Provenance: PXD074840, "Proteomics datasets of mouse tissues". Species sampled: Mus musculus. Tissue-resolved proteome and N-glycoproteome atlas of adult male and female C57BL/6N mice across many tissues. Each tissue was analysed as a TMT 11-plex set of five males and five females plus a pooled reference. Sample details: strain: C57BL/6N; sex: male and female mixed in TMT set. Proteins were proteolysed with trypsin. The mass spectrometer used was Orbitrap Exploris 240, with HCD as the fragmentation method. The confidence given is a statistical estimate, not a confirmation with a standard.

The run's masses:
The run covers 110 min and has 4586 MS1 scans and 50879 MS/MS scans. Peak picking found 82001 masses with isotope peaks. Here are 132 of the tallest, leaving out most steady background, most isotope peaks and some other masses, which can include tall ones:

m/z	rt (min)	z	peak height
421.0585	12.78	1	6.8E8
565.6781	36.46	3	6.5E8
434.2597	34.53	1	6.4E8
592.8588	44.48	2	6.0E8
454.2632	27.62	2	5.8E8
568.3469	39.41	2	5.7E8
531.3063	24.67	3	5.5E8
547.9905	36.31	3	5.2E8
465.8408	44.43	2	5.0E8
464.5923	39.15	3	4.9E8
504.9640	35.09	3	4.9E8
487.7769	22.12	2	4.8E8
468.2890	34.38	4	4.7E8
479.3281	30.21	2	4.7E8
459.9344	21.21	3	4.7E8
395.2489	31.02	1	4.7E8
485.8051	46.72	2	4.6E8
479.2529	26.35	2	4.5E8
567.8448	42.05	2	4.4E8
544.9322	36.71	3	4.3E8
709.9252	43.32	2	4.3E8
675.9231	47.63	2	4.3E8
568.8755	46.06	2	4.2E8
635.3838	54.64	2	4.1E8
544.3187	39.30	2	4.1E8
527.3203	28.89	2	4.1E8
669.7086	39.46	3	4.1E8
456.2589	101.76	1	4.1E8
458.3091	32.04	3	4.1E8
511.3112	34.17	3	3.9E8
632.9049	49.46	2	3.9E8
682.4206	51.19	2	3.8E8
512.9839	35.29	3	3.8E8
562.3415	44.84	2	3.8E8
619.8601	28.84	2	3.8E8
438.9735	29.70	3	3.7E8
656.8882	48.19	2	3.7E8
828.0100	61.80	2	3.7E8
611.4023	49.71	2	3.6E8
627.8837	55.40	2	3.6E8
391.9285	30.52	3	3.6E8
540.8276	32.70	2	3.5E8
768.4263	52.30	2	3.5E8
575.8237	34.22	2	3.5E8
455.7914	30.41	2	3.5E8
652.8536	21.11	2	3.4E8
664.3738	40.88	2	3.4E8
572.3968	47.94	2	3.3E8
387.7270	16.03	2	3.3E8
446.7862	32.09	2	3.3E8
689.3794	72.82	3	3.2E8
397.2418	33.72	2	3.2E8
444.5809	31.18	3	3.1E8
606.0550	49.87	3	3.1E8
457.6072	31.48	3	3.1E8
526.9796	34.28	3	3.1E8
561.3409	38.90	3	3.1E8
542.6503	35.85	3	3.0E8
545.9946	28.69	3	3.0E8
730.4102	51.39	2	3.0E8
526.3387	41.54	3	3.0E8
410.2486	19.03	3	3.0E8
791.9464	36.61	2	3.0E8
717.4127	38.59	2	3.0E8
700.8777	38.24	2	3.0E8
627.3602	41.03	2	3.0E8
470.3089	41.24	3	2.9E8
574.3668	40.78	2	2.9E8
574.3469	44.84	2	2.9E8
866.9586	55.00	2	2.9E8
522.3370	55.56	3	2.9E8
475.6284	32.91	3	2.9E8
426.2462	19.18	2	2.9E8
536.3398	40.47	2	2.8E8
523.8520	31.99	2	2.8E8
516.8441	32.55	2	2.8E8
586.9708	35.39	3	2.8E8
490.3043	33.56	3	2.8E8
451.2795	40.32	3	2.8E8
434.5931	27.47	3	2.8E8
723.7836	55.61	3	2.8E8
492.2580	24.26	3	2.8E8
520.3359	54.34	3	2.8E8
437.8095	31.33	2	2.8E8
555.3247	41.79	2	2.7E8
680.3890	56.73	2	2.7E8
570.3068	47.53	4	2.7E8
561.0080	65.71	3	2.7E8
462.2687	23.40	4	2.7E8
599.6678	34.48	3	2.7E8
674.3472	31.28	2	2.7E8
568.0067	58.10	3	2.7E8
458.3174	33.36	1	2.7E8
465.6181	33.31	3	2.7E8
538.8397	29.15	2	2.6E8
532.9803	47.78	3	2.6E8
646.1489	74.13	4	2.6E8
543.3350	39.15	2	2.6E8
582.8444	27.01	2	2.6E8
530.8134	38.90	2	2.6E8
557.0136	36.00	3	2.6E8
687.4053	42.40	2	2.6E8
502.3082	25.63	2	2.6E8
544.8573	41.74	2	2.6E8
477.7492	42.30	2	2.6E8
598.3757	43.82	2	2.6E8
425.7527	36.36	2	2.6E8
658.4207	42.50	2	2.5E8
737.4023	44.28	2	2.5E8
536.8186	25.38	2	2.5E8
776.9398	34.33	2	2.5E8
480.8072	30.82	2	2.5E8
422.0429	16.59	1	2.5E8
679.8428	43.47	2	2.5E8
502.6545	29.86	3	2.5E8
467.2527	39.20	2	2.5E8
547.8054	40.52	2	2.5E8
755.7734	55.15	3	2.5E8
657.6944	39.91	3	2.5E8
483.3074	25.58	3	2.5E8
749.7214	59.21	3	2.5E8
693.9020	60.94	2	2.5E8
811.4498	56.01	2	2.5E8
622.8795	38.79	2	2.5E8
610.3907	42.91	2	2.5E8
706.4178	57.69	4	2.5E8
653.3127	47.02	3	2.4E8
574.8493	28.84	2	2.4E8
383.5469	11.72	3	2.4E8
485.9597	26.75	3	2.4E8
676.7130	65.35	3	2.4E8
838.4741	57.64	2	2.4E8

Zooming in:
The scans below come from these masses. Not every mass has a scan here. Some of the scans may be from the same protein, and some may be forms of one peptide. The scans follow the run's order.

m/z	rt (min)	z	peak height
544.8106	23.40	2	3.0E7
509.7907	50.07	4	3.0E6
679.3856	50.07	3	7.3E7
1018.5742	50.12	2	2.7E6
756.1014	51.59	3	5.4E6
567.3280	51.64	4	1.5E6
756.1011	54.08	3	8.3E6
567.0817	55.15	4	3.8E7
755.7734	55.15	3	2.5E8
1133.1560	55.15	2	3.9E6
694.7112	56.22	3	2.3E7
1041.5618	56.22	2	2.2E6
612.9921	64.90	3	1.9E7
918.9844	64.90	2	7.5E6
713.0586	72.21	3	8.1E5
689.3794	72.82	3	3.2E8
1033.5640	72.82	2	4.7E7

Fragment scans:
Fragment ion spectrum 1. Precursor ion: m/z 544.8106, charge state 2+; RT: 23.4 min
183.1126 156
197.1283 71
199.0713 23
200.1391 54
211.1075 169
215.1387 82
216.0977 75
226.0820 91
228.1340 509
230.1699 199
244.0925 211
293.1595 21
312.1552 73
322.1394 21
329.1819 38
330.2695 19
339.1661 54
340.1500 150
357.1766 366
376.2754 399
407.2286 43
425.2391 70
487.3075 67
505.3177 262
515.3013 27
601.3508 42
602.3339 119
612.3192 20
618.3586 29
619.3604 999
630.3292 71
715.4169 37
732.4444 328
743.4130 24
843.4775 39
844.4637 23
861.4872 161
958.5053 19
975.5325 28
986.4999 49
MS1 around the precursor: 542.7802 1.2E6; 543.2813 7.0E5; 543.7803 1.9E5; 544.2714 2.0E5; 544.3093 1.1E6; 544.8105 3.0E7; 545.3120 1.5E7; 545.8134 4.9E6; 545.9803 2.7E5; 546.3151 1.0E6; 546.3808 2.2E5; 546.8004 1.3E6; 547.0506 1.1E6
Ranked matches:
1) LNEINEK[TMT6plex] (99%)
From: Carbamoyl-phosphate synthase [ammonia], mitochondrial (Cps1, Q8C196)
Peak annotations: y1 (376.2754), y2 (505.3177), y3 (619.3604), y4 (732.4444), y5 (861.4872), y6 (975.5325), b2 (228.1340), b3 (357.1766), y2-18 (487.3075), y3-18 (601.3508), y3-17 (602.3339), y4-17 (715.4169), y5-18 (843.4775), y5-17 (844.4637), y6-17 (958.5053), b2-17 (211.1075), b3-18 (339.1661), b3-17 (340.1500), a2 (200.1391), a3 (329.1819), int. NE-28 (216.0977), int. NE-18 (226.0820), int. NE (244.0925), whole tag (230.1699)

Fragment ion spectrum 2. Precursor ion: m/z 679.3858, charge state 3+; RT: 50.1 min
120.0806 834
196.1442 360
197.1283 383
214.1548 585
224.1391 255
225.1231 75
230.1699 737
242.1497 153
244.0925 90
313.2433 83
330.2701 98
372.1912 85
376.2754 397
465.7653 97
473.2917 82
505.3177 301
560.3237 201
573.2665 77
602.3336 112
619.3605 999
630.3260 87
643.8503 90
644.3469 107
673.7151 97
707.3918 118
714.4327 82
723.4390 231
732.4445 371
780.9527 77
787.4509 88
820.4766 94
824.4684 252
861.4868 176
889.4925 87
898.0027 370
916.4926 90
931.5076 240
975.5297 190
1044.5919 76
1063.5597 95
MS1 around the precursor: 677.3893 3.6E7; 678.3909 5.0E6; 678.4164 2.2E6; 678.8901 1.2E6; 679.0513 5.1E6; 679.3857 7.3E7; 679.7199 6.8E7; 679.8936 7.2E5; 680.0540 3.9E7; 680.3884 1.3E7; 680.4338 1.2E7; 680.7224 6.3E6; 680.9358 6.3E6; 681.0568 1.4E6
Compared with scan 1, this peptide measures about 947.53 Da heavier. Recurring here: that scan's y1, y2, y3, y4, y5 and y6.
Ranked matches:
1) QLFSDK[TMT6plex]LNEINEK[TMT6plex] (99%)
From: Carbamoyl-phosphate synthase [ammonia], mitochondrial (Cps1, Q8C196)
Peak annotations: y1 (376.2754), y2 (505.3177), y3 (619.3605), y4 (732.4445), y5 (861.4868), y6 (975.5297), y8^2+ (723.4390), y9^2+ (780.9527), y10^2+ (824.4684), y11^2+ (898.0027), b2 (242.1497), y3-17 (602.3336), y4-18 (714.4327), y11-17^2+ (889.4925), b2-18 (224.1391), b2-17 (225.1231), b3-17 (372.1912), b5-18 (573.2665), b6-17 (931.5076), b6-18^2+ (465.7653), b7-17 (1044.5919), b9-18^2+ (643.8503), b9-17^2+ (644.3469), a2 (214.1548), precursor-17^3+ (673.7151), int. NE (244.0925), int. DK[TMT6plex] (473.2917), int. SDK[TMT6plex] (560.3237), int. FSDK[TMT6plex] (707.3918), immonium F (120.0806), whole tag (230.1699)

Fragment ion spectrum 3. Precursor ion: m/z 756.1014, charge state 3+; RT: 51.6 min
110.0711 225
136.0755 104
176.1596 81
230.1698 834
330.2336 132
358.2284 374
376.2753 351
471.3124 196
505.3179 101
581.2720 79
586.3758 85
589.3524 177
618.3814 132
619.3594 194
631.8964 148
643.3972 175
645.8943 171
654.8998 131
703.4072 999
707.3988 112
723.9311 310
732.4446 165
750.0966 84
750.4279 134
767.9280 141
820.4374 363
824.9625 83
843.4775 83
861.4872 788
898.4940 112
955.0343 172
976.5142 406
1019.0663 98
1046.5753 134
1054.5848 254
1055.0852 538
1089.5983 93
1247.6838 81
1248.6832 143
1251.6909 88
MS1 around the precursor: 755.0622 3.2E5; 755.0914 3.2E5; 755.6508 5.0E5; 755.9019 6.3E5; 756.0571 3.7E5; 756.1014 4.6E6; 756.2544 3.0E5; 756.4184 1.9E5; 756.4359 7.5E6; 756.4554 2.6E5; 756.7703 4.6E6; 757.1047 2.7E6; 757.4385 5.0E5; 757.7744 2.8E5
Relative to scan 2, this peptide measures about 230.15 Da heavier. The peaks in common include scan 2's y1, y2, y3, y4 and y5.
Ranked matches:
1) [TMT6plex]-QLFSDK[TMT6plex]LN[Deamidated]EINEK[TMT6plex] (99%)
From: Carbamoyl-phosphate synthase [ammonia], mitochondrial (Cps1, Q8C196)
Peak annotations: y1 (376.2753), y2 (505.3179), y3 (619.3594), y4 (732.4446), y5 (861.4872), y6 (976.5142), y7 (1089.5983), y8^2+ (723.9311), y10^2+ (824.9625), y11^2+ (898.4940), y12^2+ (955.0343), b1 (358.2284), b2 (471.3124), b3 (618.3814), b5 (820.4374), b6^2+ (589.3524), b7^2+ (645.8943), b8^2+ (703.4072), b9^2+ (767.9280), y5-18 (843.4775), a1 (330.2336), precursor-18^3+ (750.0966), precursor-17^3+ (750.4279), int. DK[TMT6plex]L (586.3758), whole tag (230.1698)

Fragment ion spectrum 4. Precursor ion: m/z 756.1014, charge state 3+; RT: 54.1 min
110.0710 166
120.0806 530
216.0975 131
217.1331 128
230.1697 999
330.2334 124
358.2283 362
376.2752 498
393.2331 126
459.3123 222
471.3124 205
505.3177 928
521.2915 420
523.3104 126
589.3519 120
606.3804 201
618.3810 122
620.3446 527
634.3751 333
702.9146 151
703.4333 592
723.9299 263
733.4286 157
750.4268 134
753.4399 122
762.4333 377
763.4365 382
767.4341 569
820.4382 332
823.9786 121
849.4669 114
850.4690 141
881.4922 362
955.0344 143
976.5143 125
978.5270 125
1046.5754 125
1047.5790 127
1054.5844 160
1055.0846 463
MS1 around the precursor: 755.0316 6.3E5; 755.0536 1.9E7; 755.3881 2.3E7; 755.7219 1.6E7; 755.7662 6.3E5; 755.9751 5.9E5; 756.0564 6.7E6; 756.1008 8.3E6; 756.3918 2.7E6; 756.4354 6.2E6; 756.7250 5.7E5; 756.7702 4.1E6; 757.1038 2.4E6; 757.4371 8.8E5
The same precursor as scan 3, but 2 min later. A modification may sit on another residue here, which would move the fragments between the two sites. Recurring here: scan 3's b3, b5, b6^2+, y1, y2, y6, y8^2+ and y12^2+.
Ranked matches:
1) [TMT6plex]-QLFSDK[TMT6plex]LNEIN[Deamidated]EK[TMT6plex] (99%)
From: Carbamoyl-phosphate synthase [ammonia], mitochondrial (Cps1, Q8C196)
Peak annotations: y1 (376.2752), y2 (505.3177), y3 (620.3446), y4 (733.4286), y6 (976.5143), y8^2+ (723.9299), y12^2+ (955.0344), b1 (358.2283), b2 (471.3124), b3 (618.3810), b5 (820.4382), b6^2+ (589.3519), b8^2+ (702.9146), b9^2+ (767.4341), b10^2+ (823.9786), b11^2+ (881.4922), a1 (330.2334), precursor-17^3+ (750.4268), immonium F (120.0806), whole tag (230.1697)

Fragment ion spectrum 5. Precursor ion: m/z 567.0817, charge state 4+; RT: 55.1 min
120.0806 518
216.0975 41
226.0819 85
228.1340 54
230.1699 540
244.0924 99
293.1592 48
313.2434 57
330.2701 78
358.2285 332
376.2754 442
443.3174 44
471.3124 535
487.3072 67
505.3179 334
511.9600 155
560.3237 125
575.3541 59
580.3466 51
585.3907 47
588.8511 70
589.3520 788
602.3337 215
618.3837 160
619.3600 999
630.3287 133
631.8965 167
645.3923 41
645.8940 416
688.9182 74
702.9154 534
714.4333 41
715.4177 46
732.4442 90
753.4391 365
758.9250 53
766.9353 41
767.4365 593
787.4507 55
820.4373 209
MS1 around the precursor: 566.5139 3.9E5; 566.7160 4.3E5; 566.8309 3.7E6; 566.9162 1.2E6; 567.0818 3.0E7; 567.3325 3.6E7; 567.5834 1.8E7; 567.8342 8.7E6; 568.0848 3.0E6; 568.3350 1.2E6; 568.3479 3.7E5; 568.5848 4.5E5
Compared with scan 2, this peptide measures about 229.16 Da heavier. The peaks in common include that scan's y1, y2, y3 and y4. Moved by the same mass: scan 2's b2 to 471.3124.
Ranked matches:
1) [TMT6plex]-QLFSDK[TMT6plex]LNEINEK[TMT6plex] (99%)
From: Carbamoyl-phosphate synthase [ammonia], mitochondrial (Cps1, Q8C196)
Peak annotations: y1 (376.2754), y2 (505.3179), y3 (619.3600), y4 (732.4442), b1 (358.2285), b2 (471.3124), b3 (618.3837), b5 (820.4373), b6^2+ (589.3520), b7^2+ (645.8940), b8^2+ (702.9154), b9^2+ (767.4365), y2-18 (487.3072), y3-17 (602.3337), y4-18 (714.4333), y4-17 (715.4177), b6-18^2+ (580.3466), b9-17^2+ (758.9250), a2 (443.3174), int. NE-28 (216.0975), int. NE-18 (226.0819), int. LN (228.1340), int. NE (244.0924), int. SDK[TMT6plex] (560.3237), int. K[TMT6plex]LN (585.3907), immonium F (120.0806), whole tag (230.1699)

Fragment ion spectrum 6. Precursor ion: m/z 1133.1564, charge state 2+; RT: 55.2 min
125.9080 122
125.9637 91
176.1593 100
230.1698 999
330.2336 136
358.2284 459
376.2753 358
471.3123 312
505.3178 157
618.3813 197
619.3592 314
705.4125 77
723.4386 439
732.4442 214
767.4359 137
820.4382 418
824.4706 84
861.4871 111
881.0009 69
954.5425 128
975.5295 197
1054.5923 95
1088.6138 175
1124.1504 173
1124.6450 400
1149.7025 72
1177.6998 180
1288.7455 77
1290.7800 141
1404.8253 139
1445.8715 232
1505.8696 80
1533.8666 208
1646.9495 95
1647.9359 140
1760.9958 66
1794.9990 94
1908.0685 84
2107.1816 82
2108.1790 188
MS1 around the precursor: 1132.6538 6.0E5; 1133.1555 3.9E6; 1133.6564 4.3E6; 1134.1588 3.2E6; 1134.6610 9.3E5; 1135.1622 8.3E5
Same neutral mass as scan 5, in a different charge state and at about the same time. Shared peaks include scan 5's b2, b3, b5, b9^2+, y1, y2, y3 and y4.
Ranked matches:
1) [TMT6plex]-QLFSDK[TMT6plex]LNEINEK[TMT6plex] (99%)
From: Carbamoyl-phosphate synthase [ammonia], mitochondrial (Cps1, Q8C196)
Peak annotations: y1 (376.2753), y2 (505.3178), y3 (619.3592), y4 (732.4442), y5 (861.4871), y6 (975.5295), y7 (1088.6138), y8 (1445.8715), y8^2+ (723.4386), y10 (1647.9359), y10^2+ (824.4706), y11 (1794.9990), y12 (1908.0685), y12^2+ (954.5425), b1 (358.2284), b2 (471.3123), b3 (618.3813), b4 (705.4125), b5 (820.4382), b6 (1177.6998), b7 (1290.7800), b8 (1404.8253), b9 (1533.8666), b9^2+ (767.4359), b10 (1646.9495), b11 (1760.9958), b11^2+ (881.0009), a1 (330.2336), a6 (1149.7025), a9 (1505.8696), precursor-18^2+ (1124.1504), precursor-17^2+ (1124.6450), whole tag (230.1698)

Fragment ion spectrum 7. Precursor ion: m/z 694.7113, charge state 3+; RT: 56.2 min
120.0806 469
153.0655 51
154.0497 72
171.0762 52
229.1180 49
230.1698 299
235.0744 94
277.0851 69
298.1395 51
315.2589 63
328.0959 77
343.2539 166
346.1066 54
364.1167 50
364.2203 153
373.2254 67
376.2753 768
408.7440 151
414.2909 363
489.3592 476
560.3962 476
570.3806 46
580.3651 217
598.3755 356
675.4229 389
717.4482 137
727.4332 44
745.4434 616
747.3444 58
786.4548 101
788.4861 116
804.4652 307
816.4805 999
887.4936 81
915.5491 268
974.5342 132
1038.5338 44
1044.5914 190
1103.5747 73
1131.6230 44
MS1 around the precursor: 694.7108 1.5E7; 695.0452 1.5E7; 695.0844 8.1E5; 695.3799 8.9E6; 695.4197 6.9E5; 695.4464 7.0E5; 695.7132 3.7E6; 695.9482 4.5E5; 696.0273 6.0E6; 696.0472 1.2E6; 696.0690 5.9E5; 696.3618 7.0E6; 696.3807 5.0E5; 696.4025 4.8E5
Ranked matches:
1) [TMT6plex]-IAPSFAVESM[Oxidation]EDALK[TMT6plex] (99%)
From: Carbamoyl-phosphate synthase [ammonia], mitochondrial (Cps1, Q8C196)
Peak annotations: y1 (376.2753), y2 (489.3592), y3 (560.3962), y4 (675.4229), y5 (804.4652), y7 (1038.5338), b1 (343.2539), b2 (414.2909), b4 (598.3755), b5 (745.4434), b6 (816.4805), b7 (915.5491), b8 (1044.5914), b9 (1131.6230), y5-18 (786.4548), y7-64 (974.5342), y8-64 (1103.5747), b4-18 (580.3651), b5-18 (727.4332), a1 (315.2589), a4 (570.3806), a5 (717.4482), a6 (788.4861), int. VE (229.1180), int. SM[Oxidation] (235.0744), int. M[Oxidation]E (277.0851), int. ESM[Oxidation]-18 (346.1066), int. ESM[Oxidation] (364.1167), immonium F (120.0806), whole tag (230.1698)

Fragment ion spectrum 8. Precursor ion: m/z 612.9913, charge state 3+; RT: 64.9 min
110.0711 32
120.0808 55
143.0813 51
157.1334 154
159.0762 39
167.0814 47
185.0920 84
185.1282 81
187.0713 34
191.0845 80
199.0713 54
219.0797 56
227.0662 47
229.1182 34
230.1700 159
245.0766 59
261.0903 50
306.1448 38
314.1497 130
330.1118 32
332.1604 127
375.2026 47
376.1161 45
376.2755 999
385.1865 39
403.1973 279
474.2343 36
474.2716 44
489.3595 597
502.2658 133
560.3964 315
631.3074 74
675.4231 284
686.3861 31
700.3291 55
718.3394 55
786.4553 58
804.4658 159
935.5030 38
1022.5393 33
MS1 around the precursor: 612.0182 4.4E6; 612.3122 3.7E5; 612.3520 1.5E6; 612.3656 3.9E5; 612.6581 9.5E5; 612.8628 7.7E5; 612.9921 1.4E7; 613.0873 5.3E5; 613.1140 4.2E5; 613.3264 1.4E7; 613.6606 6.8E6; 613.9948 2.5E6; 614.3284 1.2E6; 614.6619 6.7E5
Compared with scan 7, this peptide measures about 245.16 Da lighter. The peaks in common include that scan's y1, y2, y3, y4 and y5.
Ranked matches:
1) IAPSFAVESMEDALK[TMT6plex] (99%)
From: Carbamoyl-phosphate synthase [ammonia], mitochondrial (Cps1, Q8C196)
Peak annotations: y1 (376.2755), y2 (489.3595), y3 (560.3964), y4 (675.4231), y5 (804.4658), y6 (935.5030), y7 (1022.5393), b2 (185.1282), b7 (686.3861), y5-18 (786.4553), a2 (157.1334), int. DA-28 (159.0762), int. PS-18 (167.0814), int. PS (185.0920), int. DA (187.0713), int. SM-28 (191.0845), int. SM (219.0797), int. ED-18 (227.0662), int. VE (229.1182), int. ED (245.0766), int. ME (261.0903), int. SFA (306.1448), int. PSF-18 (314.1497), int. PSF (332.1604), int. MED (376.1161), int. APSF (403.1973), int. PSFAV (502.2658), int. PSFAVE (631.3074), immonium F (120.0808), whole tag (230.1700)

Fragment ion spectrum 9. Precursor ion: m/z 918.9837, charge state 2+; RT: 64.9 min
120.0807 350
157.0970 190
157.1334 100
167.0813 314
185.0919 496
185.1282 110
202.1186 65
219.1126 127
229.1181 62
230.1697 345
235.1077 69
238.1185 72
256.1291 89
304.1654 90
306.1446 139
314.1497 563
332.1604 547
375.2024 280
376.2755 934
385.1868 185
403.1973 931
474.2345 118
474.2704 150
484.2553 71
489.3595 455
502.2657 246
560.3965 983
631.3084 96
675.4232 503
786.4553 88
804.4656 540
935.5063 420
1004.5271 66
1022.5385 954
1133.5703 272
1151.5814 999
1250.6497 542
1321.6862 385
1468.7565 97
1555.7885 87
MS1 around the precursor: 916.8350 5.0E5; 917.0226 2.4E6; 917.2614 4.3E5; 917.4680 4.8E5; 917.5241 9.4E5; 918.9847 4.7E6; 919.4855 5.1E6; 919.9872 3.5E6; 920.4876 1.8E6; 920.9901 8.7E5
The same neutral mass as scan 8, at another charge and at about the same time. Recurring here: scan 8's b2, y1, y2, y3, y4, y5, y6 and y7.
Ranked matches:
1) IAPSFAVESMEDALK[TMT6plex] (99%)
From: Carbamoyl-phosphate synthase [ammonia], mitochondrial (Cps1, Q8C196)
Peak annotations: y1 (376.2755), y2 (489.3595), y3 (560.3965), y4 (675.4232), y5 (804.4656), y6 (935.5063), y7 (1022.5385), y8 (1151.5814), y9 (1250.6497), y10 (1321.6862), y11 (1468.7565), y12 (1555.7885), b2 (185.1282), y5-18 (786.4553), y7-18 (1004.5271), y8-18 (1133.5703), a2 (157.1334), int. PS-28 (157.0970), int. PS-18 (167.0813), int. PS (185.0919), int. FA (219.1126), int. VE (229.1181), int. SF (235.1077), int. APS-18 (238.1185), int. APS (256.1291), int. SFA (306.1446), int. PSF-18 (314.1497), int. PSF (332.1604), int. APSF (403.1973), int. PSFAV (502.2657), int. PSFAVE (631.3084), immonium F (120.0807), whole tag (230.1697)

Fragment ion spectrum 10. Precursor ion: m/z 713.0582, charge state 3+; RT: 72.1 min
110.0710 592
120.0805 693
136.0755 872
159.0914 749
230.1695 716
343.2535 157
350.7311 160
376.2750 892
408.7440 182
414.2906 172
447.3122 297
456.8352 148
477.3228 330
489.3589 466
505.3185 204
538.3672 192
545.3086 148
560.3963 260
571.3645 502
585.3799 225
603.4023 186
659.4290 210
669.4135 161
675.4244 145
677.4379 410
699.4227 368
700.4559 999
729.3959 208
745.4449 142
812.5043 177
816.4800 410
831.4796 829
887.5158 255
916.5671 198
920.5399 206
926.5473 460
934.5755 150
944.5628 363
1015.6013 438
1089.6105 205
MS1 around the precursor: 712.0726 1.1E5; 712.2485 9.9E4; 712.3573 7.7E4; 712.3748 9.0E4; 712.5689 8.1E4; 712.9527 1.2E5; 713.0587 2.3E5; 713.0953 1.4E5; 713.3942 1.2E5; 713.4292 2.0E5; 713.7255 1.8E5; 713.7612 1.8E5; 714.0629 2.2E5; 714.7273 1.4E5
Compared with scan 7, this peptide measures about 55.04 Da heavier. Shared peaks include scan 7's b1, b2, b5 and b6.
Ranked matches:
1) [TMT6plex]-IAPSFAVESMEDALK[TMT6plex]A (85%)
From: Carbamoyl-phosphate synthase [ammonia], mitochondrial (Cps1, Q8C196)
Peak annotations: y2 (447.3122), y3 (560.3963), b1 (343.2535), b2 (414.2906), b5 (745.4449), b6 (816.4800), immonium F (120.0805), whole tag (230.1695)

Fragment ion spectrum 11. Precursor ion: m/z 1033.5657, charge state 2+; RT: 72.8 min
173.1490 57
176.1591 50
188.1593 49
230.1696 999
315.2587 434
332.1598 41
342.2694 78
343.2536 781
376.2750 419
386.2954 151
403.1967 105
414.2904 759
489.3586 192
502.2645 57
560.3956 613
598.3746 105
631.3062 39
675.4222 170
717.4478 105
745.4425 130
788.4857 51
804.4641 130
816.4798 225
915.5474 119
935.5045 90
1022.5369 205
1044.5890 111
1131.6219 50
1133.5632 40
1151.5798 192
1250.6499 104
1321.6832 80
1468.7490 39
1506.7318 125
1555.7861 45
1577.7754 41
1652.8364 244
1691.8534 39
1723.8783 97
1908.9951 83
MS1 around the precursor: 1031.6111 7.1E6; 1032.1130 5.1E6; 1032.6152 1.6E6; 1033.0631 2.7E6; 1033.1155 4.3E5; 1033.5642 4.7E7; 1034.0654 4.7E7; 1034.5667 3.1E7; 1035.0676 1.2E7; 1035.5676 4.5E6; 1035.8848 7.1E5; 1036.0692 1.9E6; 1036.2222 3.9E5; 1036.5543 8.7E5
Relative to scan 9, the neutral mass is about 229.16 Da heavier. Shared peaks include that scan's y5, y6, y7, y8, y9, y10, y11 and y12. Moved by the same mass: that scan's b2 to 414.2904.
Ranked matches:
1) [TMT6plex]-IAPSFAVESMEDALK[TMT6plex] (99%)
From: Carbamoyl-phosphate synthase [ammonia], mitochondrial (Cps1, Q8C196)
Peak annotations: y1 (376.2750), y2 (489.3586), y3 (560.3956), y4 (675.4222), y5 (804.4641), y6 (935.5045), y7 (1022.5369), y8 (1151.5798), y9 (1250.6499), y10 (1321.6832), y11 (1468.7490), y12 (1555.7861), y13 (1652.8364), y14 (1723.8783), b1 (343.2536), b2 (414.2904), b4 (598.3746), b5 (745.4425), b6 (816.4798), b7 (915.5474), b8 (1044.5890), b9 (1131.6219), b12 (1506.7318), b13 (1577.7754), y8-18 (1133.5632), a1 (315.2587), a2 (386.2954), a5 (717.4478), a6 (788.4857), int. PSF (332.1598), int. APSF (403.1967), int. PSFAV (502.2645), int. PSFAVE (631.3062), whole tag (230.1696)

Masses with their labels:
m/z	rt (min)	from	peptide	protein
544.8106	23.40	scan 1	LNEINEK[TMT6plex]	Cps1
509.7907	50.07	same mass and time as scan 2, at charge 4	QLFSDK[TMT6plex]LNEINEK[TMT6plex]	Cps1
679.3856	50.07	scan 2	QLFSDK[TMT6plex]LNEINEK[TMT6plex]	Cps1
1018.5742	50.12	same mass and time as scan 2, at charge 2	QLFSDK[TMT6plex]LNEINEK[TMT6plex]	Cps1
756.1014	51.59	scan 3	[TMT6plex]-QLFSDK[TMT6plex]LN[Deamidated]EINEK[TMT6plex]	Cps1
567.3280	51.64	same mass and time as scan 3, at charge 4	[TMT6plex]-QLFSDK[TMT6plex]LN[Deamidated]EINEK[TMT6plex]	Cps1
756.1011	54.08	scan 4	[TMT6plex]-QLFSDK[TMT6plex]LNEIN[Deamidated]EK[TMT6plex]	Cps1
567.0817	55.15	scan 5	[TMT6plex]-QLFSDK[TMT6plex]LNEINEK[TMT6plex]	Cps1
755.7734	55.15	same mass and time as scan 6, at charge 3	[TMT6plex]-QLFSDK[TMT6plex]LNEINEK[TMT6plex]	Cps1
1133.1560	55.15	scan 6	[TMT6plex]-QLFSDK[TMT6plex]LNEINEK[TMT6plex]	Cps1
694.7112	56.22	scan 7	[TMT6plex]-IAPSFAVESM[Oxidation]EDALK[TMT6plex]	Cps1
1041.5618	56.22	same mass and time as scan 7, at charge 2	[TMT6plex]-IAPSFAVESM[Oxidation]EDALK[TMT6plex]	Cps1
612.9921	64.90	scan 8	IAPSFAVESMEDALK[TMT6plex]	Cps1
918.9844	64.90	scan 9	IAPSFAVESMEDALK[TMT6plex]	Cps1
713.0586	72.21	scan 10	[TMT6plex]-IAPSFAVESMEDALK[TMT6plex]A	Cps1
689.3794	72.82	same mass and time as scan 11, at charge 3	[TMT6plex]-IAPSFAVESMEDALK[TMT6plex]	Cps1
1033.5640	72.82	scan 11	[TMT6plex]-IAPSFAVESMEDALK[TMT6plex]	Cps1

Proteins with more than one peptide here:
- Scans 1, 2, 3, 4, 5, 6, 7, 8, 9, 10 and 11: 4 peptides of Carbamoyl-phosphate synthase [ammonia], mitochondrial (Cps1, Q8C196). These scans cover residues 548-576 of its 1500 residues.